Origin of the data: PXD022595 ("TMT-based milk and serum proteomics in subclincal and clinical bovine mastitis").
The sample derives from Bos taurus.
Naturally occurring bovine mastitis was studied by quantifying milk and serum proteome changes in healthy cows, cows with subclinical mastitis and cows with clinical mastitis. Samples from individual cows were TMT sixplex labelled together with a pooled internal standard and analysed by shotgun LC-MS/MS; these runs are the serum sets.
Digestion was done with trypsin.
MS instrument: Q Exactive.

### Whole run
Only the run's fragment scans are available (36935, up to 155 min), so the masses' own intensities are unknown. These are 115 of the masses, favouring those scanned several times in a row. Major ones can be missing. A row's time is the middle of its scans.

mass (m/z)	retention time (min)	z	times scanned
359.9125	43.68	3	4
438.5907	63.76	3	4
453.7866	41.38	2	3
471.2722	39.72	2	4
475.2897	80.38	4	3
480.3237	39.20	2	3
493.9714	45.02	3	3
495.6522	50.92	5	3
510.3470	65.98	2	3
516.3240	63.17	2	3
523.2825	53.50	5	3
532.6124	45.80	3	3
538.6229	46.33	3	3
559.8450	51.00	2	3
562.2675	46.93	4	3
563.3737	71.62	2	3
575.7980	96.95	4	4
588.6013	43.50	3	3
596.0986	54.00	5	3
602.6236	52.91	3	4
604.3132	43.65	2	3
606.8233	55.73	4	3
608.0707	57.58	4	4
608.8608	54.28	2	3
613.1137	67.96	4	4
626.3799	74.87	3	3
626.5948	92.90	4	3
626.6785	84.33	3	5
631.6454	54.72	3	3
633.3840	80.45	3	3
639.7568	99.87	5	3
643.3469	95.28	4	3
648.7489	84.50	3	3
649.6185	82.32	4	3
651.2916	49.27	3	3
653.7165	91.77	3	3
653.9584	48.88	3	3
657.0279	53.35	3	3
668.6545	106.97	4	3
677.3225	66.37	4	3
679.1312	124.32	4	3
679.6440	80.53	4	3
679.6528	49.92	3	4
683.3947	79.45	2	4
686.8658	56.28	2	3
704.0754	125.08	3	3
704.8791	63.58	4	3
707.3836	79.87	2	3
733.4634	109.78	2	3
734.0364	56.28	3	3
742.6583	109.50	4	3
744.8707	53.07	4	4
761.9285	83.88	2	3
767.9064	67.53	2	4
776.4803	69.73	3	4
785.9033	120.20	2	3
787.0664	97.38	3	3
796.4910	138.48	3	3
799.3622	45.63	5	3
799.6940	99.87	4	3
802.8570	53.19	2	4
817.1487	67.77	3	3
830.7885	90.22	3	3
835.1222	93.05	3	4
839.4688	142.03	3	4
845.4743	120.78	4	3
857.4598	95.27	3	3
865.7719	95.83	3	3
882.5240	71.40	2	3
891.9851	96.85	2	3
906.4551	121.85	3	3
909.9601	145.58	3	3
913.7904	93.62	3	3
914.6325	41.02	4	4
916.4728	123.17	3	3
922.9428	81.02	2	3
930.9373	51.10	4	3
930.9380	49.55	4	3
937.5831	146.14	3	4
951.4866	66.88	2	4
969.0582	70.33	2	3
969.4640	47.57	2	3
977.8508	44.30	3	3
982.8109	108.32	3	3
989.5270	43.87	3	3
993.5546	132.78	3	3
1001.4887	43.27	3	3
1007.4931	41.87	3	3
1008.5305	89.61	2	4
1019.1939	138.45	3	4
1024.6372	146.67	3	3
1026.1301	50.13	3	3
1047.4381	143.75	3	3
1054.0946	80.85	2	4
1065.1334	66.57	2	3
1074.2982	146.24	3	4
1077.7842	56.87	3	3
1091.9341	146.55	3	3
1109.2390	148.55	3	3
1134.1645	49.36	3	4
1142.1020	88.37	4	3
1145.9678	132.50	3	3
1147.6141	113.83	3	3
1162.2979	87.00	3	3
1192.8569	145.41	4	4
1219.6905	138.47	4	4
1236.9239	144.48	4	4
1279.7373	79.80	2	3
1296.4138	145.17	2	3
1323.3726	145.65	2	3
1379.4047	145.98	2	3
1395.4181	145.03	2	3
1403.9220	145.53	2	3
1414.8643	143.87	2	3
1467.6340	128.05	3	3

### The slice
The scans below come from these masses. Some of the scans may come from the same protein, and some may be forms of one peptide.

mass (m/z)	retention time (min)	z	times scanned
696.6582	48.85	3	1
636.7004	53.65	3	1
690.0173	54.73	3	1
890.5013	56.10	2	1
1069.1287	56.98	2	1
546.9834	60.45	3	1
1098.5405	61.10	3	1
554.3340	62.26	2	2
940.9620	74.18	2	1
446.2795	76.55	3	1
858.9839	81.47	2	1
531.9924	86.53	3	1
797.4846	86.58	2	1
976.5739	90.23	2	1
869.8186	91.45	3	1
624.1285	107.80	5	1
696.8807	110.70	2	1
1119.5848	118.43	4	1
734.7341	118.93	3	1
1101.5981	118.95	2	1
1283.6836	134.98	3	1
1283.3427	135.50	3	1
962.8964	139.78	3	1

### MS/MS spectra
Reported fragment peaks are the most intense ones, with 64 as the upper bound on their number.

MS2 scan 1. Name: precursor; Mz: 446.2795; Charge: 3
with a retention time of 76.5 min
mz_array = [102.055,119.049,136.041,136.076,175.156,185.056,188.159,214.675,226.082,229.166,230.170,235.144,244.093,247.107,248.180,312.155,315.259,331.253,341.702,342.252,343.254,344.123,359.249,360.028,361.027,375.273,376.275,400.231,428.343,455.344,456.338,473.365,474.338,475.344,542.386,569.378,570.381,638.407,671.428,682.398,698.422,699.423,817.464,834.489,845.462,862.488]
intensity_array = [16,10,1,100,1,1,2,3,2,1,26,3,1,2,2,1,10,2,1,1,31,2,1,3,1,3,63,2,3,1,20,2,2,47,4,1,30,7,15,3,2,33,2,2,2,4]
Peptide matches:
1. [TMT6plex]-LINEYVK[TMT6plex] (0.99)
Protein: Serpin A3-7 (SERPINA3-7, A2I7N3)
Explained peaks:
| m/z | ion |
|---|---|
| 136.076 | Y immonium |
| 376.275 | y1 |
| 475.344 | y2 |
| 699.423 | b4 |
| 343.254 | b1 |
| 570.381 | b3 |
| 230.170 | cleaved tag |
| 456.338 | b2 |
| 102.055 | E immonium |
| 671.428 | a4 |
| 315.259 | a1 |
| 638.407 | y3 |
| 542.386 | a3 |
| 862.488 | b5 |
| 428.343 | a2 |
| 682.398 | b4-NH3 |
| 834.489 | a5 |
| 226.082 | internal-NE-H2O |
| 845.462 | b5-NH3 |
| 359.249 | y1-NH3 |
| 244.093 | internal-NE |

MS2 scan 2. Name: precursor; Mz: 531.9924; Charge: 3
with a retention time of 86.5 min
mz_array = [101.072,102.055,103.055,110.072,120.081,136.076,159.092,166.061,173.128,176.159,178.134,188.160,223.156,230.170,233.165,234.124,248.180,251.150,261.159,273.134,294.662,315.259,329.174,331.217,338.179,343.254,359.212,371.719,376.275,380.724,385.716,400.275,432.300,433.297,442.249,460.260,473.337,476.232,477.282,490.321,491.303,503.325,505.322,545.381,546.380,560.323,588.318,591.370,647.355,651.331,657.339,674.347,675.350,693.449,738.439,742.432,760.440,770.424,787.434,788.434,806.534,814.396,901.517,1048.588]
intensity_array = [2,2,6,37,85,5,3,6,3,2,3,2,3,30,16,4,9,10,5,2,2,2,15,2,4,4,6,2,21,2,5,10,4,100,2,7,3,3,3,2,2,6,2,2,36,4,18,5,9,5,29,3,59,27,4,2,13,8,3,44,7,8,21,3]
Peptide matches:
1. [TMT6plex]-ETQSIIFLGK[TMT6plex] (0.99)
Protein: a variant or close relative of Serpin A3-7 (SERPINA3-7, A2I7N3)
Explained peaks:
| m/z | ion |
|---|---|
| 433.297 | y2 |
| 120.081 | F immonium |
| 675.350 | b4 |
| 788.434 | b5 |
| 546.380 | y3 |
| 230.170 | cleaved tag |
| 657.339 | b4-H2O |
| 693.449 | y4 |
| 901.517 | b6 |
| 376.275 | y1 |
| 588.318 | b3 |
| 233.165 | internal-IF-CO |
| 760.440 | a5 |
| 647.355 | a4 |
| 770.424 | b5-H2O |
| 460.260 | b2 |
| 806.534 | y5 |
| 359.212 | b1 |
| 261.159 | internal-IF |
| 560.323 | a3 |
| 1048.588 | b7 |
| 442.249 | b2-H2O |
| 331.217 | a1 |
| 101.072 | Q immonium |
| 102.055 | E immonium |

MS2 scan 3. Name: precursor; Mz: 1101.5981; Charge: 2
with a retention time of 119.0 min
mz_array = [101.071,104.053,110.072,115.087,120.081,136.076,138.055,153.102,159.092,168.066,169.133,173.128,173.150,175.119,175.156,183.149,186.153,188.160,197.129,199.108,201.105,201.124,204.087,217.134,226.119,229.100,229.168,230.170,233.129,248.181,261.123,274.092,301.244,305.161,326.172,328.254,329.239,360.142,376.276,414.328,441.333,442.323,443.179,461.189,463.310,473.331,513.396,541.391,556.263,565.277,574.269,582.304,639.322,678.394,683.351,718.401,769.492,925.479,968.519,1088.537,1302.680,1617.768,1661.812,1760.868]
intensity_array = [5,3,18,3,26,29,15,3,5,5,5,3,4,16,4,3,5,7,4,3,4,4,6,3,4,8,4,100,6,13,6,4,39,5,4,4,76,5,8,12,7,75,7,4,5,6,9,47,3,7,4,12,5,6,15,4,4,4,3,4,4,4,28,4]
Peptide matches:
1. [TMT6plex]-VIVPMMTLYLETPYFR (0.99)
Protein: Serpin A3-7 (SERPINA3-7, A2I7N3)
Explained peaks:
| m/z | ion |
|---|---|
| 230.170 | cleaved tag |
| 329.239 | b1 |
| 442.323 | b2 |
| 541.391 | b3 |
| 301.244 | a1 |
| 136.076 | Y immonium |
| 1661.812 | y13 |
| 120.081 | F immonium |
| 175.119 | y1 |
| 683.351 | y5 |
| 414.328 | a2 |
| 582.304 | y4 |
| 513.396 | a3 |
| 229.100 | internal-PM |
| 565.277 | y4-NH3 |
| 233.129 | internal-PY-CO |
| 261.123 | internal-PY |
| 305.161 | y2-NH3 |
| 360.142 | internal-PMM |
| 169.133 | internal-VP-CO |
| 201.105 | internal-PM-CO |
| 1760.868 | y14 |
| 925.479 | y7 |
| 1088.537 | y8 |
| 197.129 | internal-VP |
| 461.189 | internal-PMMT |
| 1302.680 | y10 |
| 574.269 | internal-PMMTL |
| 199.108 | internal-TP |
| 104.053 | M immonium |

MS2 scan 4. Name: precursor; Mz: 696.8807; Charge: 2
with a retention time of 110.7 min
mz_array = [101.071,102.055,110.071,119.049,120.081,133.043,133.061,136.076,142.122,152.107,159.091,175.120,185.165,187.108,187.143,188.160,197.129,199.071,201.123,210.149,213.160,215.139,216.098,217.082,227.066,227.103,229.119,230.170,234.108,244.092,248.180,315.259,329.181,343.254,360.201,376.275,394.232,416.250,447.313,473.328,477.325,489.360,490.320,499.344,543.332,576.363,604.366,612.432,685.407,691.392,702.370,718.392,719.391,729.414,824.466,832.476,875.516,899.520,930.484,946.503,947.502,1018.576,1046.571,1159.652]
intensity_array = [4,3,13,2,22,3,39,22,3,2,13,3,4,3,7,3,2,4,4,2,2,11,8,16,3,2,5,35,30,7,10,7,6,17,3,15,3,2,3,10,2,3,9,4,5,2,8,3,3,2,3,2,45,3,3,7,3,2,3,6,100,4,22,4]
Peptide matches:
1. [TMT6plex]-LFNDLDVLTN (0.99)
Protein: Serpin A3-7 (SERPINA3-7, A2I7N3)
Explained peaks:
| m/z | ion |
|---|---|
| 947.502 | b6 |
| 719.391 | b4 |
| 133.061 | y1 |
| 230.170 | cleaved tag |
| 234.108 | y2 |
| 120.081 | F immonium |
| 1046.571 | b7 |
| 343.254 | b1 |
| 217.082 | y2-NH3 |
| 215.139 | internal-LT |
| 490.320 | b2 |
| 604.366 | b3 |
| 216.098 | y2-H2O |
| 187.143 | internal-LT-CO |
| 832.476 | b5 |
| 315.259 | a1 |
| 329.181 | y3-H2O |
| 229.119 | internal-DL |
| 185.165 | internal-VL-CO |
| 1159.652 | b8 |
| 201.123 | internal-DL-CO |
| 1018.576 | a7 |
| 930.484 | b6-NH3 |
| 702.370 | b4-NH3 |
| 197.129 | internal-LT-H2O |
| 691.392 | a4 |
| 213.160 | internal-VL |

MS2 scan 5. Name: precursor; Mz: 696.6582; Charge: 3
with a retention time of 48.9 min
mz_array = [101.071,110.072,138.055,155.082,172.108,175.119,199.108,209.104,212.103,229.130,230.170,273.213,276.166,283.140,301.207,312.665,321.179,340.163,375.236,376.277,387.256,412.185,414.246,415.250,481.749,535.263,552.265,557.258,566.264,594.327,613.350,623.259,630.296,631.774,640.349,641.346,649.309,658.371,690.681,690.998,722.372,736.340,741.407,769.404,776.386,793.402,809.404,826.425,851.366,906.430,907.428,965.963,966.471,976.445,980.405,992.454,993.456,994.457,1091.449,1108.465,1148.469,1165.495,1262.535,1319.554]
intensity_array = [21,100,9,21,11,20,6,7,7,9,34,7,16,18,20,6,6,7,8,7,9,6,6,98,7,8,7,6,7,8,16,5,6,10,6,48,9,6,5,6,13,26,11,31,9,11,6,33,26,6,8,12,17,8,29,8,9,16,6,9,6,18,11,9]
Peptide matches:
1. [TMT6plex]-ANPEQGPGQEDSNC[Carbamidomethyl]VTR (0.99)
Protein: ferroxidase (CP, A0A3Q1NJB1)
Explained peaks:
| m/z | ion |
|---|---|
| 415.250 | b2 |
| 641.346 | b4 |
| 230.170 | cleaved tag |
| 826.425 | b6 |
| 769.404 | b5 |
| 980.405 | y8 |
| 736.340 | y6 |
| 851.366 | y7 |
| 155.082 | internal-GP |
| 101.071 | Q immonium |
| 175.119 | y1 |
| 301.207 | b1 |
| 283.140 | internal-QGP |
| 1165.495 | y10 |
| 613.350 | a4 |
| 276.166 | y2 |
| 741.407 | a5 |
| 1262.535 | y11 |
| 631.774 | y11^2 |
| 649.309 | y5 |
| 387.256 | a2 |
| 1108.465 | y9 |
| 1319.554 | y12 |
| 375.236 | y3 |
| 535.263 | y4 |
| 340.163 | internal-QGPG |
| 273.213 | a1 |
| 212.103 | internal-NP |
| 809.404 | b6-NH3 |
| 1091.449 | y9-NH3 |
| 1148.469 | y10-NH3 |
| 412.185 | internal-PEQG |
| 623.259 | y11-NH3^2 |

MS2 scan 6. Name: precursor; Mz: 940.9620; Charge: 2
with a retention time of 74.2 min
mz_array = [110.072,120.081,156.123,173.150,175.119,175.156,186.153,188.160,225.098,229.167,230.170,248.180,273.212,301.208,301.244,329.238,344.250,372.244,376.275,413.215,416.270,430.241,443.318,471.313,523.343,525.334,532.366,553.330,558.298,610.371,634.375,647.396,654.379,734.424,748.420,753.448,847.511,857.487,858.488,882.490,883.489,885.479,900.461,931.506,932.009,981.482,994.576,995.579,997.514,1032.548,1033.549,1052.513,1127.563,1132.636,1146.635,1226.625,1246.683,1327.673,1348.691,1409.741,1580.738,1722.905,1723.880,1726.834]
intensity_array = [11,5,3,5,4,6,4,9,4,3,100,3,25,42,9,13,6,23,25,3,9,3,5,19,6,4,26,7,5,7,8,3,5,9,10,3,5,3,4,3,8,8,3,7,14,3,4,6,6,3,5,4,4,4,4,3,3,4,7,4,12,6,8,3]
Peptide matches:
1. [TMT6plex]-APGSASEAFFEQGPTR (0.65)
Protein: ferroxidase (CP, A0A3Q1NJB1), if the peptide is right
Explained peaks:
| m/z | ion |
|---|---|
| 230.170 | cleaved tag |
| 301.208 | b1 |
| 273.212 | a1 |
| 1580.738 | y15 |
| 558.298 | y5 |
| 120.081 | F immonium |
| 175.119 | y1 |
| 1052.513 | y9 |
| 900.461 | b8 |
| 430.241 | y4 |
| 413.215 | y4-NH3 |
| 981.482 | y8 |

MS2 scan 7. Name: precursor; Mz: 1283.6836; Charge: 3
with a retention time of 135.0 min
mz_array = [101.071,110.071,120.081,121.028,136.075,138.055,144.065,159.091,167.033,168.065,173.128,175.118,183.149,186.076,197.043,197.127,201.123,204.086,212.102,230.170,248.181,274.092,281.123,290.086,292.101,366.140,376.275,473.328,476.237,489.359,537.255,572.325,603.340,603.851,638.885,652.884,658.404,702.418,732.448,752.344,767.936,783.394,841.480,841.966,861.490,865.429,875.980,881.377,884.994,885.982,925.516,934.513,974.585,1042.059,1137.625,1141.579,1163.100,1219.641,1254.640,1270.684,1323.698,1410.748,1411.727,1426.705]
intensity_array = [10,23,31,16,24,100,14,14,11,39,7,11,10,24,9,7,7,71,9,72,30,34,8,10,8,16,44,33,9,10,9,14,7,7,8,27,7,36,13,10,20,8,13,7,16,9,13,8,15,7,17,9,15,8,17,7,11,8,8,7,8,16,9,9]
Peptide matches:
1. [TMT6plex]-NIDK[TMT6plex]EFVVMFSVVDENLSWYLEENIK[TMT6plex] isolated at M+1 (0.90)
2. [TMT6plex]-NIDK[TMT6plex]EFVVMFSVVDEN[Deamidated]LSWYLEENIK[TMT6plex] (0.05)
Protein: ferroxidase (CP, A0A3Q1NJB1)
Explained peaks for the first candidate:
| m/z | ion |
|---|---|
| 230.170 | cleaved tag |
| 376.275 | y1 |
| 702.418 | b8^2 |
| 120.081 | F immonium |
| 652.884 | b7^2 |
| 136.075 | Y immonium |
| 767.936 | b9^2 |
| 925.516 | b12-H2O^2 |
| 1137.625 | y7 |
| 1410.748 | y9 |
| 861.490 | y5 |
| 974.585 | y6 |
| 884.994 | b11^2 |
| 159.091 | W immonium |
| 572.325 | b3 |
| 841.480 | b10^2 |
| 732.448 | y4 |
| 875.980 | b11-H2O^2 |
| 1163.100 | b16^2 |
| 489.359 | y2 |
| 934.513 | b12^2 |
| 1254.640 | b18-NH3^2 |
| 1323.698 | y8 |
| 1219.641 | b17^2 |
| 603.340 | b6^2 |

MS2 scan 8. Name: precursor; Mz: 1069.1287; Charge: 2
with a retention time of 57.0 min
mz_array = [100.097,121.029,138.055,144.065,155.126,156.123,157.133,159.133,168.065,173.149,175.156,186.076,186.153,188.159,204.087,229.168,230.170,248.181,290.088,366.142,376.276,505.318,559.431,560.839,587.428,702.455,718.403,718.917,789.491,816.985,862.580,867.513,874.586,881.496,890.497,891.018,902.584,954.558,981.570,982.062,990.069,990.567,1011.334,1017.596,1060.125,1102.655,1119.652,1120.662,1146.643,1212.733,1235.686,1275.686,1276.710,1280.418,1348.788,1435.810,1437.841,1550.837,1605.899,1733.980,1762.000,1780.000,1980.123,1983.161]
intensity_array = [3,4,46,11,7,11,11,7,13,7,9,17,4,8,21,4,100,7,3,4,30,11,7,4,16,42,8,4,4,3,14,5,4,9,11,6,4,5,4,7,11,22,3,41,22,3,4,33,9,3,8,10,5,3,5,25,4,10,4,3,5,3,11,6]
Peptide matches:
1. [TMT6plex]-K[TMT6plex]DSLDEEK[TMT6plex]EK[TMT6plex] (0.99)
Protein: ferroxidase (CP, A0A3Q1NJB1)
Explained peaks:
| m/z | ion |
|---|---|
| 230.170 | cleaved tag |
| 702.455 | b2 |
| 1017.596 | b5 |
| 1120.662 | y5 |
| 376.276 | y1 |
| 1435.810 | y8 |
| 1060.125 | p-H2O^2 |
| 587.428 | b1 |
| 862.580 | y3 |
| 505.318 | y2 |
| 1275.686 | b7 |
| 1550.837 | y9 |
| 881.496 | b9^2 |
| 1146.643 | b6 |
| 718.403 | y8^2 |
| 1235.686 | y6 |
| 559.431 | a1 |
| 1348.788 | y7 |
| 1762.000 | b9 |
| 789.491 | b3 |
| 902.584 | b4 |
| 560.839 | y5^2 |
| 816.985 | b8^2 |
| 1102.655 | y5-H2O |

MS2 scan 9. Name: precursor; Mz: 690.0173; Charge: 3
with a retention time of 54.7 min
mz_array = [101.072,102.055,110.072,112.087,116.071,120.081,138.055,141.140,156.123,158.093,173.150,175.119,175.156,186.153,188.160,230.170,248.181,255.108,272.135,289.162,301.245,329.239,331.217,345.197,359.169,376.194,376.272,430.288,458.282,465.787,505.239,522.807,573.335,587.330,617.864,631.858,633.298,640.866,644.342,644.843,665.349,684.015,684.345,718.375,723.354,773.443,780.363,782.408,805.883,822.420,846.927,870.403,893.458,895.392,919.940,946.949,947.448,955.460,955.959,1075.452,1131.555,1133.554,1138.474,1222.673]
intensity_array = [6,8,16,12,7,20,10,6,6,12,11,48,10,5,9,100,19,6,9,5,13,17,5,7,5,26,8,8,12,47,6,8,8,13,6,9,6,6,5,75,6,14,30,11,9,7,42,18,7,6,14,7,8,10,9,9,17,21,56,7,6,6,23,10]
Peptide matches:
1. [TMT6plex]-VEK[TMT6plex]DNEDFQESNR (0.99)
Protein: ferroxidase (CP, A0A3Q1NJB1)
Explained peaks:
| m/z | ion |
|---|---|
| 230.170 | cleaved tag |
| 644.843 | b7^2 |
| 175.119 | y1 |
| 465.787 | b4^2 |
| 780.363 | y6 |
| 684.345 | p-NH3^3 |
| 376.194 | y3 |
| 1138.474 | y9 |
| 120.081 | F immonium |
| 782.408 | b9^2 |
| 329.239 | b1 |
| 684.015 | p-H2O^3 |
| 846.927 | b10^2 |
| 587.330 | b6^2 |
| 301.245 | a1 |
| 112.087 | R-NH3 immonium |
| 158.093 | y1-NH3 |
| 458.282 | b2 |
| 718.375 | b8^2 |
| 895.392 | y7 |
| 272.135 | y2-NH3 |
| 430.288 | a2 |
| 522.807 | b5^2 |
| 102.055 | E immonium |
| 805.883 | y11^2 |
| 870.403 | y12^2 |
| 101.072 | Q immonium |
| 505.239 | y4 |
| 633.298 | y5 |
| 289.162 | y2 |
| 359.169 | y3-NH3 |

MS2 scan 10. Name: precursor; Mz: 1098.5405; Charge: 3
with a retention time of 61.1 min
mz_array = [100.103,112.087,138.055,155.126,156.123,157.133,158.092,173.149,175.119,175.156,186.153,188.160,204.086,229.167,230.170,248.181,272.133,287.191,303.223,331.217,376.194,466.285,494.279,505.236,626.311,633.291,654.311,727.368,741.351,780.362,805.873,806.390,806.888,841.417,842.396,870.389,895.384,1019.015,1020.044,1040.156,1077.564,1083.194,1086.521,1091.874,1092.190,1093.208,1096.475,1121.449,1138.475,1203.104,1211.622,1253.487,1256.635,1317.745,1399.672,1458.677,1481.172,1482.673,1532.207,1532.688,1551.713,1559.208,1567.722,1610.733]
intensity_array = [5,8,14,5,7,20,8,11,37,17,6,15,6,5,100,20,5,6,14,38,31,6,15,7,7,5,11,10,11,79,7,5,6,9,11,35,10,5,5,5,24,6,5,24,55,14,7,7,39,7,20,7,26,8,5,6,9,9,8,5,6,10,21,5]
Peptide matches:
1. [TMT6plex]-TYC[Carbamidomethyl]SEPEK[TMT6plex]VEK[TMT6plex]DNEDFQESNR isolated at M+2 (0.99)
Protein: ferroxidase (CP, A0A3Q1NJB1)
Explained peaks:
| m/z | ion |
|---|---|
| 230.170 | cleaved tag |
| 780.362 | y6 |
| 1092.190 | p-NH3^3 |
| 1138.475 | y9 |
| 331.217 | b1 |
| 175.119 | y1 |
| 870.389 | b5 |
| 376.194 | y3 |
| 1256.635 | b15^2 |
| 1077.564 | b12^2 |
| 1091.874 | p-H2O^3 |
| 1211.622 | y16^2 |
| 494.279 | b2 |
| 303.223 | a1 |
| 741.351 | b4 |
| 654.311 | b3 |
| 727.368 | b8^2 |
| 895.384 | y7 |
| 1481.172 | y20^2 |
| 841.417 | b10^2 |
| 158.092 | y1-NH3 |
| 112.087 | R-NH3 immonium |
| 1121.449 | y9-NH3 |
| 805.873 | y11^2 |
| 1096.475 | b7 |
| 626.311 | a3 |
| 1203.104 | y16-NH3^2 |
| 505.236 | y4 |
| 1253.487 | y10 |
| 466.285 | a2 |
| 1399.672 | y19^2 |
| 633.291 | y5 |
| 272.133 | y2-NH3 |
| 1020.044 | b11^2 |
| 1610.733 | y11 |

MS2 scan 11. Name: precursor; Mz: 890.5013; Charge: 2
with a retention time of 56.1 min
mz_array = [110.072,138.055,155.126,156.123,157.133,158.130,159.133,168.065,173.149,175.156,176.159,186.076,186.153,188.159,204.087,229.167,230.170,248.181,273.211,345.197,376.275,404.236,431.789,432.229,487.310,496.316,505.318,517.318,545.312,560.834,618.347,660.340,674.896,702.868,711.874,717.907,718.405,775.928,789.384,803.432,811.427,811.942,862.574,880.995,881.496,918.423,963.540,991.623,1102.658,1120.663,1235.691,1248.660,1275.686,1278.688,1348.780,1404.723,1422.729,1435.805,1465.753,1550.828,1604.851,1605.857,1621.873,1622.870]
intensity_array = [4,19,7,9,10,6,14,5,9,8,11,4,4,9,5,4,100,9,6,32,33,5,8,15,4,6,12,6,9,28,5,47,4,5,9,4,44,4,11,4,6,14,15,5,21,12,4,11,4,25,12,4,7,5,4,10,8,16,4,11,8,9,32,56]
Against scan 8, the neutral mass is about 357.25 Da lighter. Recurring here: that scan's y2, y3, y5, y5^2, y6, y7, y8 and y8^2. Moved by the same mass: scan 8's b2 to 345.197 (b1 here), b3 to 432.229 (b2 here), b5 to 660.340 (b4 here), b6 to 789.384 (b5 here), b7 to 918.423 (b6 here).
Peptide matches:
1. [TMT6plex]-DSLDEEK[TMT6plex]EK[TMT6plex] (0.99)
Protein: ferroxidase (CP, A0A3Q1NJB1)
Explained peaks:
| m/z | ion |
|---|---|
| 230.170 | cleaved tag |
| 660.340 | b4 |
| 718.405 | y8^2 |
| 376.275 | y1 |
| 345.197 | b1 |
| 560.834 | y5^2 |
| 1120.663 | y5 |
| 881.496 | p-H2O^2 |
| 1435.805 | y8 |
| 432.229 | b2 |
| 862.574 | y3 |
| 505.318 | y2 |
| 1235.691 | y6 |
| 918.423 | b6 |
| 991.623 | y4 |
| 789.384 | b5 |
| 1404.723 | b8 |
| 545.312 | b3 |
| 1275.686 | b7 |
| 517.318 | a3 |
| 496.316 | y4^2 |
| 702.868 | b8^2 |
| 618.347 | y6^2 |
| 404.236 | a2 |
| 1102.658 | y5-H2O |
| 1348.780 | y7 |
| 487.310 | y2-H2O |
| 674.896 | y7^2 |

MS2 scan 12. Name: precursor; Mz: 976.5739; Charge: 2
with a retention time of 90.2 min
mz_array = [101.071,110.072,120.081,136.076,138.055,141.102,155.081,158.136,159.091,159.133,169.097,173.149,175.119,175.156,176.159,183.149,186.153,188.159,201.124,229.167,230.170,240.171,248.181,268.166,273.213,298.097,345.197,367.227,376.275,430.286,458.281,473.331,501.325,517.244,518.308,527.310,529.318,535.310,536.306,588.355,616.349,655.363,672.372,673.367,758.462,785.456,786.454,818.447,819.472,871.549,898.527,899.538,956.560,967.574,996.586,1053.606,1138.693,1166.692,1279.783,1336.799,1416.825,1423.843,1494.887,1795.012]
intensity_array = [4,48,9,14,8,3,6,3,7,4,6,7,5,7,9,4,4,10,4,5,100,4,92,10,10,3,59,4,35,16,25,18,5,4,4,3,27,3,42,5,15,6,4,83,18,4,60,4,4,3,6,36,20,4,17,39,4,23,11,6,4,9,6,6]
Peptide matches:
1. [TMT6plex]-DIASGLIGPLIHC[Carbamidomethyl]K[TMT6plex] (0.99)
Protein: ferroxidase (CP, A0A3Q1NJB1)
Explained peaks:
| m/z | ion |
|---|---|
| 230.170 | cleaved tag |
| 673.367 | b5 |
| 786.454 | b6 |
| 345.197 | b1 |
| 110.072 | H immonium |
| 536.306 | y2 |
| 1053.606 | b9 |
| 899.538 | b7 |
| 376.275 | y1 |
| 529.318 | b3 |
| 458.281 | b2 |
| 1166.692 | b10 |
| 956.560 | b8 |
| 758.462 | a6 |
| 996.586 | y6 |
| 430.286 | a2 |
| 616.349 | b4 |
| 1279.783 | b11 |
| 268.166 | internal-IGP |
| 1423.843 | y11 |
| 1336.799 | y10 |
| 155.081 | internal-GP |
| 655.363 | b5-H2O |
| 501.325 | a3 |
| 588.355 | a4 |
| 967.574 | p-H2O^2 |
| 1416.825 | b12 |
| 298.097 | internal-HC[Carbamidomethyl] |
| 527.310 | y7^2 |
| 871.549 | a7 |

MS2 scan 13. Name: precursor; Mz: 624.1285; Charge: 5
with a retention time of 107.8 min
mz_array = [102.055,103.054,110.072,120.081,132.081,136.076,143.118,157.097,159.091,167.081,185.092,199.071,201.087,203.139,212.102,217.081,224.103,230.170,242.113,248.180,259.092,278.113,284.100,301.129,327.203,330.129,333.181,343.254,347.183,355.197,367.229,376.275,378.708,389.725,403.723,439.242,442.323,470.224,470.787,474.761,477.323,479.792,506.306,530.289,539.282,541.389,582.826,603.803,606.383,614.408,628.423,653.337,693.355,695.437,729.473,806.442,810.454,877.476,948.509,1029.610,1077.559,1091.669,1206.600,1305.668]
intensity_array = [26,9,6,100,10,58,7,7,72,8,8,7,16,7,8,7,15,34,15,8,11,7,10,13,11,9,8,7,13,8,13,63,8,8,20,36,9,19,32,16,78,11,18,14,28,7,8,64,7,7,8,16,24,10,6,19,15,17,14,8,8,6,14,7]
Peptide matches:
1. [TMT6plex]-HYYIAAEEVIWNYAPSGIDAFTK[TMT6plex] (0.99)
Protein: ferroxidase (CP, A0A3Q1NJB1)
Explained peaks:
| m/z | ion |
|---|---|
| 120.081 | F immonium |
| 477.323 | y2 |
| 159.091 | W immonium |
| 603.803 | b8^2 |
| 376.275 | y1 |
| 136.076 | Y immonium |
| 439.242 | b5^2 |
| 230.170 | cleaved tag |
| 539.282 | b7^2 |
| 102.055 | E immonium |
| 693.355 | b3 |
| 403.723 | b4^2 |
| 470.224 | internal-PSGID |
| 806.442 | b4 |
| 877.476 | b5 |
| 474.761 | b6^2 |
| 653.337 | b9^2 |
| 201.087 | internal-AE |
| 242.113 | internal-PSG |
| 224.103 | internal-PSG-H2O |
| 810.454 | y5 |
| 1206.600 | b8 |
| 948.509 | b6 |
| 530.289 | b2 |
| 301.129 | internal-WN |
| 367.229 | b1 |
| 347.183 | b3^2 |
| 259.092 | internal-EE |
| 330.129 | internal-AEE |
| 167.081 | internal-PS-H2O |
| 355.197 | internal-PSGI |
| 185.092 | internal-PS |
| 1077.559 | b7 |
| 582.826 | y9^2 |
| 1305.668 | b9 |
| 157.097 | internal-PS-CO |
| 278.113 | internal-NY |
| 606.383 | y3-H2O |
| 110.072 | H immonium |

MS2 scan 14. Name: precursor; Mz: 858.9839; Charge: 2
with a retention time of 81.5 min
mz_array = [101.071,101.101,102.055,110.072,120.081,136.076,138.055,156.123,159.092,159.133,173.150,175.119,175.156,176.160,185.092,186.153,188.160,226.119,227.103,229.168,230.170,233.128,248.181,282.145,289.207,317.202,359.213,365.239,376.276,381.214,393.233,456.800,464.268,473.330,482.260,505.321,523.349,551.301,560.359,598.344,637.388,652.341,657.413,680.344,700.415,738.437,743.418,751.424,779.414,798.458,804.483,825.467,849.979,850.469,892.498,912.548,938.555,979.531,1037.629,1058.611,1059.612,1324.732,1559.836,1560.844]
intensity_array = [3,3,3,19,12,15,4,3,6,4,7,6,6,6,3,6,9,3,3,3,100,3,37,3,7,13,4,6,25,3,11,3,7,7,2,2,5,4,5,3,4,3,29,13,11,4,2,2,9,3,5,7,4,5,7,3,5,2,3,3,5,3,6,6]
Peptide matches:
1. [TMT6plex]-YASEVLSTNFK[TMT6plex] (0.99)
Protein: Serpin A3-7 (SERPINA3-7, A2I7N3)
Explained peaks:
| m/z | ion |
|---|---|
| 230.170 | cleaved tag |
| 376.276 | y1 |
| 136.076 | Y immonium |
| 680.344 | b4 |
| 120.081 | F immonium |
| 393.233 | b1 |
| 779.414 | b5 |
| 825.467 | y5 |
| 464.268 | b2 |
| 892.498 | b6 |
| 365.239 | a1 |
| 523.349 | y2 |
| 938.555 | y6 |
| 850.469 | p-NH3^2 |
| 551.301 | b3 |
| 637.388 | y3 |
| 849.979 | p-H2O^2 |
| 738.437 | y4 |
| 1324.732 | y10 |
| 1037.629 | y7 |
| 102.055 | E immonium |
| 979.531 | b7 |
| 751.424 | a5 |

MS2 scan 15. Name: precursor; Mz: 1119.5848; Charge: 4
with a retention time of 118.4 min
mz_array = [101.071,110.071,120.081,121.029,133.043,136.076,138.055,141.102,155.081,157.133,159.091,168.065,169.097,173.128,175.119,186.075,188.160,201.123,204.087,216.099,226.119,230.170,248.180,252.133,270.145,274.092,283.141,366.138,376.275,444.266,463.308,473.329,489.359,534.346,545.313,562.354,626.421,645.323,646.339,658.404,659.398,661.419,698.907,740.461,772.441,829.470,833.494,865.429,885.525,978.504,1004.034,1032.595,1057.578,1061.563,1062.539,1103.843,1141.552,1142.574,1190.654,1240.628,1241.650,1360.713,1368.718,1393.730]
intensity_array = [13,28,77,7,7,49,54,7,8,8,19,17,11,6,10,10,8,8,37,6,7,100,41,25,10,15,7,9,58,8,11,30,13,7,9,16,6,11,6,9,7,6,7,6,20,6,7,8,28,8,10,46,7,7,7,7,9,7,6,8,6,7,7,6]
Peptide matches:
1. [TMT6plex]-VDTINLFPATLFDALMVAQNPGQWM[Oxidation]LSC[Carbamidomethyl]QNLNHLK[TMT6plex] isolated at M+1 (0.40)
2. [TMT6plex]-VDTINLFPATLFDALMVAQNP[Oxidation]GQWMLSC[Carbamidomethyl]QNLNHLK[TMT6plex] isolated at M+1 (0.25)
3. [TMT6plex]-VDTINLFPATLFDALM[Oxidation]VAQNPGQWMLSC[Carbamidomethyl]QNLNHLK[TMT6plex] isolated at M+1 (0.20)
Protein: ferroxidase (CP, A0A3Q1NJB1)
Explained peaks for the first candidate:
| m/z | ion |
|---|---|
| 230.170 | cleaved tag |
| 120.081 | F immonium |
| 376.275 | y1 |
| 1032.595 | b7 |
| 885.525 | b6 |
| 110.071 | H immonium |
| 252.133 | internal-PAT-H2O |
| 772.441 | b5 |
| 159.091 | W immonium |
| 101.071 | Q immonium |
| 489.359 | y2 |
| 645.323 | internal-PATLFD |
| 270.145 | internal-PAT |
| 658.404 | b4 |
| 545.313 | b3 |
| 444.266 | b2 |
| 978.504 | y14-H2O^2 |
| 133.043 | C(cam) immonium |
| 283.141 | internal-PGQ |
| 626.421 | y3 |
| 740.461 | y4 |

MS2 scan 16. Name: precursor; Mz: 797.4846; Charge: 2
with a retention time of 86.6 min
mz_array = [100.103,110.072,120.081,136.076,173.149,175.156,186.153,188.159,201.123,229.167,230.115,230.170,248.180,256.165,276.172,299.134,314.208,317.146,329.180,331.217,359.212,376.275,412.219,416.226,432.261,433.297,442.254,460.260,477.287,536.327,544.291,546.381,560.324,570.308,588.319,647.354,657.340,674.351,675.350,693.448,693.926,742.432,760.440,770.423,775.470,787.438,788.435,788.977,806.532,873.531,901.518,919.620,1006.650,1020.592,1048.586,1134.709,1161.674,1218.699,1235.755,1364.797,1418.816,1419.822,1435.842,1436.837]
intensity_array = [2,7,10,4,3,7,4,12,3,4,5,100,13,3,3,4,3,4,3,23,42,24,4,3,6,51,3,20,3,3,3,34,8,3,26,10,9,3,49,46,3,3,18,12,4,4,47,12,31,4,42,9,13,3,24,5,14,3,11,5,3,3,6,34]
The same neutral mass as scan 2, at another charge and at about the same time. Recurring here: scan 2's b5, b6, b7, y1, y2, y3, y4 and y5.
Peptide matches:
1. [TMT6plex]-ETQSIIFLGK[TMT6plex] (0.99)
Protein: a variant or close relative of Serpin A3-7 (SERPINA3-7, A2I7N3)
Explained peaks:
| m/z | ion |
|---|---|
| 230.170 | cleaved tag |
| 433.297 | y2 |
| 675.350 | b4 |
| 788.435 | b5 |
| 693.448 | y4 |
| 901.518 | b6 |
| 359.212 | b1 |
| 546.381 | y3 |
| 806.532 | y5 |
| 588.319 | b3 |
| 1048.586 | b7 |
| 376.275 | y1 |
| 331.217 | a1 |
| 460.260 | b2 |
| 760.440 | a5 |
| 1161.674 | b8 |
| 1006.650 | y7 |
| 788.977 | p-NH3^2 |
| 770.423 | b5-H2O |
| 1235.755 | y9 |
| 647.354 | a4 |
| 120.081 | F immonium |
| 657.340 | b4-H2O |
| 919.620 | y6 |
| 560.324 | a3 |
| 432.261 | a2 |
| 1134.709 | y8 |
| 230.115 | internal-TQ |
| 299.134 | internal-TQS-H2O |
| 317.146 | internal-TQS |
| 1218.699 | b9 |
| 1020.592 | a7 |
| 314.208 | internal-SII |
| 201.123 | internal-SI |
| 570.308 | b3-H2O |
| 329.180 | internal-QSI |
| 442.254 | b2-H2O |

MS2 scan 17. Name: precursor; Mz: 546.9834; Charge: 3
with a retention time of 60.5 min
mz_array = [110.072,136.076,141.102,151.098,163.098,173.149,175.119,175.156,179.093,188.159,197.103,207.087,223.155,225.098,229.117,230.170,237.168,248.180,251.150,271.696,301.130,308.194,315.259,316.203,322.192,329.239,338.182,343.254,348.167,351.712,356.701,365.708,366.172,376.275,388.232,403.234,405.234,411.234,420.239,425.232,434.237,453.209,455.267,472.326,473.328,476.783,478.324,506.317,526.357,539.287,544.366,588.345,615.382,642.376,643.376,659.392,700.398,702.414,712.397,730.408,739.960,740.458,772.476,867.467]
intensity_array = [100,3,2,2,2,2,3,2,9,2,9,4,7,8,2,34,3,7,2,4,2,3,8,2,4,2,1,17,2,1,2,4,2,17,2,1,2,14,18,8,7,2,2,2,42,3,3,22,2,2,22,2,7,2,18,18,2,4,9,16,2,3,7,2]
Peptide matches:
1. [TMT6plex]-IYHSHIDAPK[TMT6plex] (0.99)
Protein: ferroxidase (CP, A0A3Q1NJB1)
Explained peaks:
| m/z | ion |
|---|---|
| 110.072 | H immonium |
| 473.328 | y2 |
| 230.170 | cleaved tag |
| 544.366 | y3 |
| 506.317 | b2 |
| 643.376 | b3 |
| 659.392 | y4 |
| 376.275 | y1 |
| 343.254 | b1 |
| 730.408 | b4 |
| 197.103 | internal-HS-CO |
| 712.397 | b4-H2O |
| 425.232 | b5-H2O^2 |
| 225.098 | internal-HS |
| 315.259 | a1 |
| 772.476 | y5 |
| 434.237 | b5^2 |
| 615.382 | a3 |
| 223.155 | internal-HI-CO |
| 702.414 | a4 |
| 322.192 | b3^2 |
| 365.708 | b4^2 |
| 207.087 | internal-HS-H2O |
| 237.168 | y2^2 |
| 478.324 | a2 |
| 136.076 | Y immonium |
| 251.150 | internal-HI |
| 356.701 | b4-H2O^2 |
| 867.467 | b5 |
| 453.209 | internal-SHID |
| 229.117 | internal-ID |
| 539.287 | b7-H2O^2 |
| 301.130 | internal-YH |
| 526.357 | y3-H2O |
| 455.267 | y6^2 |
| 338.182 | internal-SHI |

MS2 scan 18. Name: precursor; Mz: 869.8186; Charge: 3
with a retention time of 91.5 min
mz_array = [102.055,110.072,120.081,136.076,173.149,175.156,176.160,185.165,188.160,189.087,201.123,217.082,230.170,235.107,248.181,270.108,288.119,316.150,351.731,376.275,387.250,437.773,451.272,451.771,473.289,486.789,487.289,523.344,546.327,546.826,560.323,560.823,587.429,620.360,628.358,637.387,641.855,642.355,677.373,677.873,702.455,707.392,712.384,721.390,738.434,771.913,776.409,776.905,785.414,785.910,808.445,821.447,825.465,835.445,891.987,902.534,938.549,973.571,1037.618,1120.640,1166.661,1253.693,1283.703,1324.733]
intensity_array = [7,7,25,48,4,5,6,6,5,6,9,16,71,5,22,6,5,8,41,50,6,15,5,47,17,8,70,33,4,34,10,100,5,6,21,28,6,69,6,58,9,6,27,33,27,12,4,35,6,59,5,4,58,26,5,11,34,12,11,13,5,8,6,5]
Compared with scan 14, this peptide measures about 890.48 Da heavier. Shared peaks include scan 14's y1, y2, y3, y4, y5, y6, y7 and y10. Shifted by that mass: scan 14's b1 to 1283.703 (b7 here).
Peptide matches:
1. [TMT6plex]-K[TMT6plex]DAEAFYASEVLSTNFK[TMT6plex] (0.90)
Protein: Serpin A3-7 (SERPINA3-7, A2I7N3)
Explained peaks:
| m/z | ion |
|---|---|
| 560.823 | b6^2 |
| 230.170 | cleaved tag |
| 487.289 | b5^2 |
| 642.355 | b7^2 |
| 785.910 | b10^2 |
| 677.873 | b8^2 |
| 825.465 | y5 |
| 376.275 | y1 |
| 136.076 | Y immonium |
| 451.771 | b4^2 |
| 351.731 | b2^2 |
| 776.905 | b10-H2O^2 |
| 938.549 | y6 |
| 523.344 | y2 |
| 721.390 | b9^2 |
| 637.387 | y3 |
| 738.434 | y4 |
| 712.384 | b9-H2O^2 |
| 835.445 | b11^2 |
| 120.081 | F immonium |
| 217.082 | internal-SE |
| 1120.640 | b6 |
| 973.571 | b5 |
| 902.534 | b4 |
| 1037.618 | y7 |
| 702.455 | b2 |
| 201.123 | internal-LS |
| 316.150 | internal-SEV |
| 1253.693 | y9 |
| 102.055 | E immonium |
| 387.250 | b3^2 |
| 189.087 | internal-ST |
| 1283.703 | b7 |
| 270.108 | internal-ASE-H2O |
| 620.360 | y3-NH3 |
| 891.987 | b12^2 |
| 1166.661 | y8 |
| 235.107 | internal-YA |
| 288.119 | internal-ASE |
| 1324.733 | y10 |
| 808.445 | y5-NH3 |
| 587.429 | b1 |

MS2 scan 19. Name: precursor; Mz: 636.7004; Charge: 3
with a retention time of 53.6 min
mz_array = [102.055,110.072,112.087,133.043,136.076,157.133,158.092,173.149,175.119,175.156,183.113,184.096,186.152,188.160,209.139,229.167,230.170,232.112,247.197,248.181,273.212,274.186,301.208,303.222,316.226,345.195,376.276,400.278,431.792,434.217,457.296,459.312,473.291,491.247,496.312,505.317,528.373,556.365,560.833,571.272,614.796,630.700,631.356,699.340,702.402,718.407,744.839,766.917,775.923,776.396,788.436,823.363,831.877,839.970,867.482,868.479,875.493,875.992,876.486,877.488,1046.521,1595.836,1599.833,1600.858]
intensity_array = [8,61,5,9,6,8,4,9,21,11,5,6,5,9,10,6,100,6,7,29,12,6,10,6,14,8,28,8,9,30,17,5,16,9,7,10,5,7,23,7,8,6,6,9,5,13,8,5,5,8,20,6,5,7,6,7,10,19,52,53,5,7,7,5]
Compared with scan 8, this peptide measures about 229.16 Da lighter. Recurring here: scan 8's y1, y2, y5^2 and y8^2. Moved by the same mass, divided by the ion's charge: scan 8's b2 to 473.291, b5 to 788.436, b7 to 1046.521, b8^2 to 702.402, b9^2 to 766.917.
Peptide matches:
1. K[TMT6plex]DSLDEEK[TMT6plex]EK[TMT6plex] (0.90)
Protein: ferroxidase (CP, A0A3Q1NJB1)
Explained peaks:
| m/z | ion |
|---|---|
| 230.170 | cleaved tag |
| 376.276 | y1 |
| 560.833 | y5^2 |
| 788.436 | b5 |
| 473.291 | b2 |
| 718.407 | y8^2 |
| 505.317 | y2 |
| 431.792 | y3^2 |
| 102.055 | E immonium |
| 496.312 | y4^2 |
| 630.700 | p-H2O^3 |
| 702.402 | b8^2 |
| 766.917 | b9^2 |
| 775.923 | y9^2 |
| 1046.521 | b7 |

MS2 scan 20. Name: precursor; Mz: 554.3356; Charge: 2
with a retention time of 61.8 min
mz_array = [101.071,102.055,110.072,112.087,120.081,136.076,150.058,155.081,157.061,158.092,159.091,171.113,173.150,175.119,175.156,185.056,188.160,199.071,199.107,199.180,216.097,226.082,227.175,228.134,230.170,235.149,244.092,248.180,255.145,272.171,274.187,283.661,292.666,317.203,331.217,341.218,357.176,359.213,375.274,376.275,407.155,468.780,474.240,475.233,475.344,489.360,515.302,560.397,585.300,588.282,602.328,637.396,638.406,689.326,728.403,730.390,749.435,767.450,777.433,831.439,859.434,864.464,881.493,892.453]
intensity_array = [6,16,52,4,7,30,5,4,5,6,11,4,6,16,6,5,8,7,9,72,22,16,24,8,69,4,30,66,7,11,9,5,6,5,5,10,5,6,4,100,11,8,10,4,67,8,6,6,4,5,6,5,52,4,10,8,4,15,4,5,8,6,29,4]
Relative to scan 1, this peptide measures about 229.16 Da lighter. The peaks in common include that scan's y1, y2 and y3. Moved by the same mass: scan 1's b2 to 227.175, b3 to 341.218.
Peptide matches:
1. LINEYVK[TMT6plex] (0.98)
Protein: Serpin A3-7 (SERPINA3-7, A2I7N3)
Explained peaks:
| m/z | ion |
|---|---|
| 376.275 | y1 |
| 199.180 | a2 |
| 230.170 | cleaved tag |
| 475.344 | y2 |
| 638.406 | y3 |
| 244.092 | internal-NE |
| 136.076 | Y immonium |
| 881.493 | y5 |
| 227.175 | b2 |
| 216.097 | internal-NE-CO |
| 226.082 | internal-NE-H2O |
| 102.055 | E immonium |
| 767.450 | y4 |
| 407.155 | internal-NEY |
| 341.218 | b3 |
| 228.134 | internal-IN |
| 864.464 | y5-NH3 |
| 357.176 | internal-INE |
| 749.435 | y4-H2O |

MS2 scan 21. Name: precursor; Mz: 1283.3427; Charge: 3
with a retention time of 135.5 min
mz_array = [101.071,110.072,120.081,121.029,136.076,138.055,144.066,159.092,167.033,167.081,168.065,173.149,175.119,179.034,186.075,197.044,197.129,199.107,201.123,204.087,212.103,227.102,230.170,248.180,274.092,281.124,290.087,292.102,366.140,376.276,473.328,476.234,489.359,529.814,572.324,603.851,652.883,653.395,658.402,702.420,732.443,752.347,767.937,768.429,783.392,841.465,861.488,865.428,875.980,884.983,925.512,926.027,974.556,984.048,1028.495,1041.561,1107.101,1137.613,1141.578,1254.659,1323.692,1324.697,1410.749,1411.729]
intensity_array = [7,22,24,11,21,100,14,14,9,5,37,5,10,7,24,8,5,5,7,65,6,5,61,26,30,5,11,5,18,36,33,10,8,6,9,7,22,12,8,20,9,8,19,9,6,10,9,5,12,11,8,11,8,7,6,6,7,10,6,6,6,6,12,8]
Peptide matches:
1. [TMT6plex]-NIDK[TMT6plex]EFVVMFSVVDENLSWYLEENIK[TMT6plex] (0.90)
Protein: ferroxidase (CP, A0A3Q1NJB1)
Explained peaks:
| m/z | ion |
|---|---|
| 230.170 | cleaved tag |
| 376.276 | y1 |
| 120.081 | F immonium |
| 652.883 | b7^2 |
| 136.076 | Y immonium |
| 702.420 | b8^2 |
| 767.937 | b9^2 |
| 159.092 | W immonium |
| 1410.749 | y9 |
| 875.980 | b11-H2O^2 |
| 884.983 | b11^2 |
| 926.027 | b12-NH3^2 |
| 841.465 | b10^2 |
| 572.324 | b3 |
| 861.488 | y5 |
| 732.443 | y4 |
| 489.359 | y2 |
| 925.512 | b12-H2O^2 |
| 974.556 | y6 |
| 984.048 | b13^2 |
| 529.814 | b5^2 |
| 1324.697 | y8 13C |
| 1323.692 | y8 |
| 1041.561 | b14^2 |
| 1254.659 | b18-NH3^2 |

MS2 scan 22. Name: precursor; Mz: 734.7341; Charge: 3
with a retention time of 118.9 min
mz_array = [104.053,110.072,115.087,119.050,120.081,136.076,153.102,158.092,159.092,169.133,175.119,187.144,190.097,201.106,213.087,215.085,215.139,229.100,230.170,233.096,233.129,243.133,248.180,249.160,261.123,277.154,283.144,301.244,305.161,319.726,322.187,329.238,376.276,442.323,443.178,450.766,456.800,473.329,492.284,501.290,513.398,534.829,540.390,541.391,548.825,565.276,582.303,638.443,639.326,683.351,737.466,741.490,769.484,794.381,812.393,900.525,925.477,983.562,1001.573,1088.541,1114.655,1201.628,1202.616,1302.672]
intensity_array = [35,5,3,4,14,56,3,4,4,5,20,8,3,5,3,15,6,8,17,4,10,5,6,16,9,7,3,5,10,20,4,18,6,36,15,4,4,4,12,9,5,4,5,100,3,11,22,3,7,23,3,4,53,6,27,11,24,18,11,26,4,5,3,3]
The same neutral mass as scan 3, in a different charge state and at about the same time. The peaks in common include that scan's b2, b3, y1, y4, y5, y7, y8 and y10.
Peptide matches:
1. [TMT6plex]-VIVPMMTLYLETPYFR (0.99)
Protein: Serpin A3-7 (SERPINA3-7, A2I7N3)
Explained peaks:
| m/z | ion |
|---|---|
| 541.391 | b3 |
| 136.076 | Y immonium |
| 769.484 | b5 |
| 442.323 | b2 |
| 104.053 | M immonium |
| 812.393 | y6 |
| 1088.541 | y8 |
| 925.477 | y7 |
| 683.351 | y5 |
| 582.303 | y4 |
| 175.119 | y1 |
| 983.562 | b7-H2O |
| 329.238 | b1 |
| 230.170 | cleaved tag |
| 249.160 | internal-LY-CO |
| 215.085 | internal-MT-H2O |
| 120.081 | F immonium |
| 1001.573 | b7 |
| 565.276 | y4-NH3 |
| 900.525 | b6 |
| 233.129 | internal-PY-CO |
| 305.161 | y2-NH3 |
| 261.123 | internal-PY |
| 187.144 | internal-TL-CO |
| 229.100 | internal-PM |
| 277.154 | internal-LY |
| 215.139 | internal-TL |
| 794.381 | y6-H2O |
| 201.106 | internal-PM-CO |
| 301.244 | a1 |
| 513.398 | a3 |
| 243.133 | internal-LE |
| 1201.628 | y9 |
| 741.490 | a5 |
| 158.092 | y1-NH3 |
| 322.187 | y2 |
| 233.096 | internal-MT |
| 1114.655 | b8 |
| 1302.672 | y10 |
| 638.443 | b4 |
| 283.144 | y4-NH3^2 |

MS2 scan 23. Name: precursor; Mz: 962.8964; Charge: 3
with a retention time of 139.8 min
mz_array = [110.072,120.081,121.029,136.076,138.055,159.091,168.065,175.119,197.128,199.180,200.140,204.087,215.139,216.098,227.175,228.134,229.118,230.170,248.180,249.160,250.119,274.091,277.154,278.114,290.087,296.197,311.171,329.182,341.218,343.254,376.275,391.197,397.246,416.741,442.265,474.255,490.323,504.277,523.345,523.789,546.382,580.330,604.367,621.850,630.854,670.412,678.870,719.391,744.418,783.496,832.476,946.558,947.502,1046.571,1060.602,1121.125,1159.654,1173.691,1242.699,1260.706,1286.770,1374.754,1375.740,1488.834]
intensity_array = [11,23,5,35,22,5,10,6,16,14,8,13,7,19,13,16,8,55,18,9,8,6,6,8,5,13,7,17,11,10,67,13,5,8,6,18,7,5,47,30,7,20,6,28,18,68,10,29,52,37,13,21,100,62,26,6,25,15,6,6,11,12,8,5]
Against scan 4, the neutral mass is about 1493.92 Da heavier. The peaks in common include scan 4's b1, b2, b3, b4, b5, b6, b7 and b8.
Peptide matches:
1. [TMT6plex]-LFNDLDVLTNLILLNYIFFK[TMT6plex] (0.99)
Protein: Serpin A3-7 (SERPINA3-7, A2I7N3)
Explained peaks:
| m/z | ion |
|---|---|
| 947.502 | b6 |
| 670.412 | y3 |
| 376.275 | y1 |
| 1046.571 | b7 |
| 230.170 | cleaved tag |
| 523.345 | y2 |
| 783.496 | y4 |
| 136.076 | Y immonium |
| 719.391 | b4 |
| 1060.602 | y6 |
| 1159.654 | b8 |
| 120.081 | F immonium |
| 946.558 | y5 |
| 216.098 | internal-TN |
| 329.182 | internal-LTN |
| 197.128 | internal-LT-H2O |
| 228.134 | internal-NL |
| 1173.691 | y7 |
| 199.180 | internal-LI-CO |
| 391.197 | internal-LNY |
| 227.175 | internal-LI |
| 832.476 | b5 |
| 1374.754 | b10 |
| 1286.770 | y8 |
| 341.218 | internal-NLI |
| 343.254 | b1 |
| 249.160 | internal-YI-CO |
| 250.119 | internal-NY-CO |
| 200.140 | internal-NL-CO |
| 229.118 | internal-DL |
| 278.114 | internal-NY |
| 311.171 | internal-LTN-H2O |
| 490.323 | b2 |
| 215.139 | internal-LT |
| 1260.706 | b9 |
| 604.367 | b3 |
| 1242.699 | b9-H2O |
| 277.154 | internal-YI |
| 442.265 | internal-LTNL |

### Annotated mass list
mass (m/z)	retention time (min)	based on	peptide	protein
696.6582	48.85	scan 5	[TMT6plex]-ANPEQGPGQEDSNC[Carbamidomethyl]VTR	ferroxidase (A0A3Q1NJB1)
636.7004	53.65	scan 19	K[TMT6plex]DSLDEEK[TMT6plex]EK[TMT6plex]	ferroxidase (A0A3Q1NJB1)
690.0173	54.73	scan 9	[TMT6plex]-VEK[TMT6plex]DNEDFQESNR	ferroxidase (A0A3Q1NJB1)
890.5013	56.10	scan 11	[TMT6plex]-DSLDEEK[TMT6plex]EK[TMT6plex]	ferroxidase (A0A3Q1NJB1)
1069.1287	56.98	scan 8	[TMT6plex]-K[TMT6plex]DSLDEEK[TMT6plex]EK[TMT6plex]	ferroxidase (A0A3Q1NJB1)
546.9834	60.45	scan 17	[TMT6plex]-IYHSHIDAPK[TMT6plex]	ferroxidase (A0A3Q1NJB1)
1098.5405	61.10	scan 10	[TMT6plex]-TYC[Carbamidomethyl]SEPEK[TMT6plex]VEK[TMT6plex]DNEDFQESNR isolated at M+2	ferroxidase (A0A3Q1NJB1)
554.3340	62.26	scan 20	LINEYVK[TMT6plex]	SERPINA3-7
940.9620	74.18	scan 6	[TMT6plex]-APGSASEAFFEQGPTR (uncertain)	ferroxidase (A0A3Q1NJB1), if the peptide is right
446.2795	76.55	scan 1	[TMT6plex]-LINEYVK[TMT6plex]	SERPINA3-7
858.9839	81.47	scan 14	[TMT6plex]-YASEVLSTNFK[TMT6plex]	SERPINA3-7
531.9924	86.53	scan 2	[TMT6plex]-ETQSIIFLGK[TMT6plex]	a variant or close relative of SERPINA3-7
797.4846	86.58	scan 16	[TMT6plex]-ETQSIIFLGK[TMT6plex]	a variant or close relative of SERPINA3-7
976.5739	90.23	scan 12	[TMT6plex]-DIASGLIGPLIHC[Carbamidomethyl]K[TMT6plex]	ferroxidase (A0A3Q1NJB1)
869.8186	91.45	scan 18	[TMT6plex]-K[TMT6plex]DAEAFYASEVLSTNFK[TMT6plex]	SERPINA3-7
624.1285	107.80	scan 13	[TMT6plex]-HYYIAAEEVIWNYAPSGIDAFTK[TMT6plex]	ferroxidase (A0A3Q1NJB1)
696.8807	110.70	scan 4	[TMT6plex]-LFNDLDVLTN	SERPINA3-7
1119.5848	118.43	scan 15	[TMT6plex]-VDTINLFPATLFDALMVAQNPGQWM[Oxidation]LSC[Carbamidomethyl]QNLNHLK[TMT6plex] isolated at M+1 (site uncertain)	ferroxidase (A0A3Q1NJB1)
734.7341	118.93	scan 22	[TMT6plex]-VIVPMMTLYLETPYFR	SERPINA3-7
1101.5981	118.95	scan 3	[TMT6plex]-VIVPMMTLYLETPYFR	SERPINA3-7
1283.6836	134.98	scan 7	[TMT6plex]-NIDK[TMT6plex]EFVVMFSVVDENLSWYLEENIK[TMT6plex] isolated at M+1	ferroxidase (A0A3Q1NJB1)
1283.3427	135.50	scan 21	[TMT6plex]-NIDK[TMT6plex]EFVVMFSVVDENLSWYLEENIK[TMT6plex]	ferroxidase (A0A3Q1NJB1)
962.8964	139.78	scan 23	[TMT6plex]-LFNDLDVLTNLILLNYIFFK[TMT6plex]	SERPINA3-7

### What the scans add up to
- Scans 1, 2, 3, 4, 14, 16, 18, 20, 22 and 23: 7 peptides of Serpin A3-7 (SERPINA3-7, A2I7N3) or of its close relatives.
- Scans 5, 7, 8, 9, 10, 11, 12, 13, 15, 17, 19 and 21: 10 peptides of ferroxidase (CP, A0A3Q1NJB1). These scans cover residues 161-258, 311-345 and 372-394 of its 1060 residues. Scan 6 may belong here too.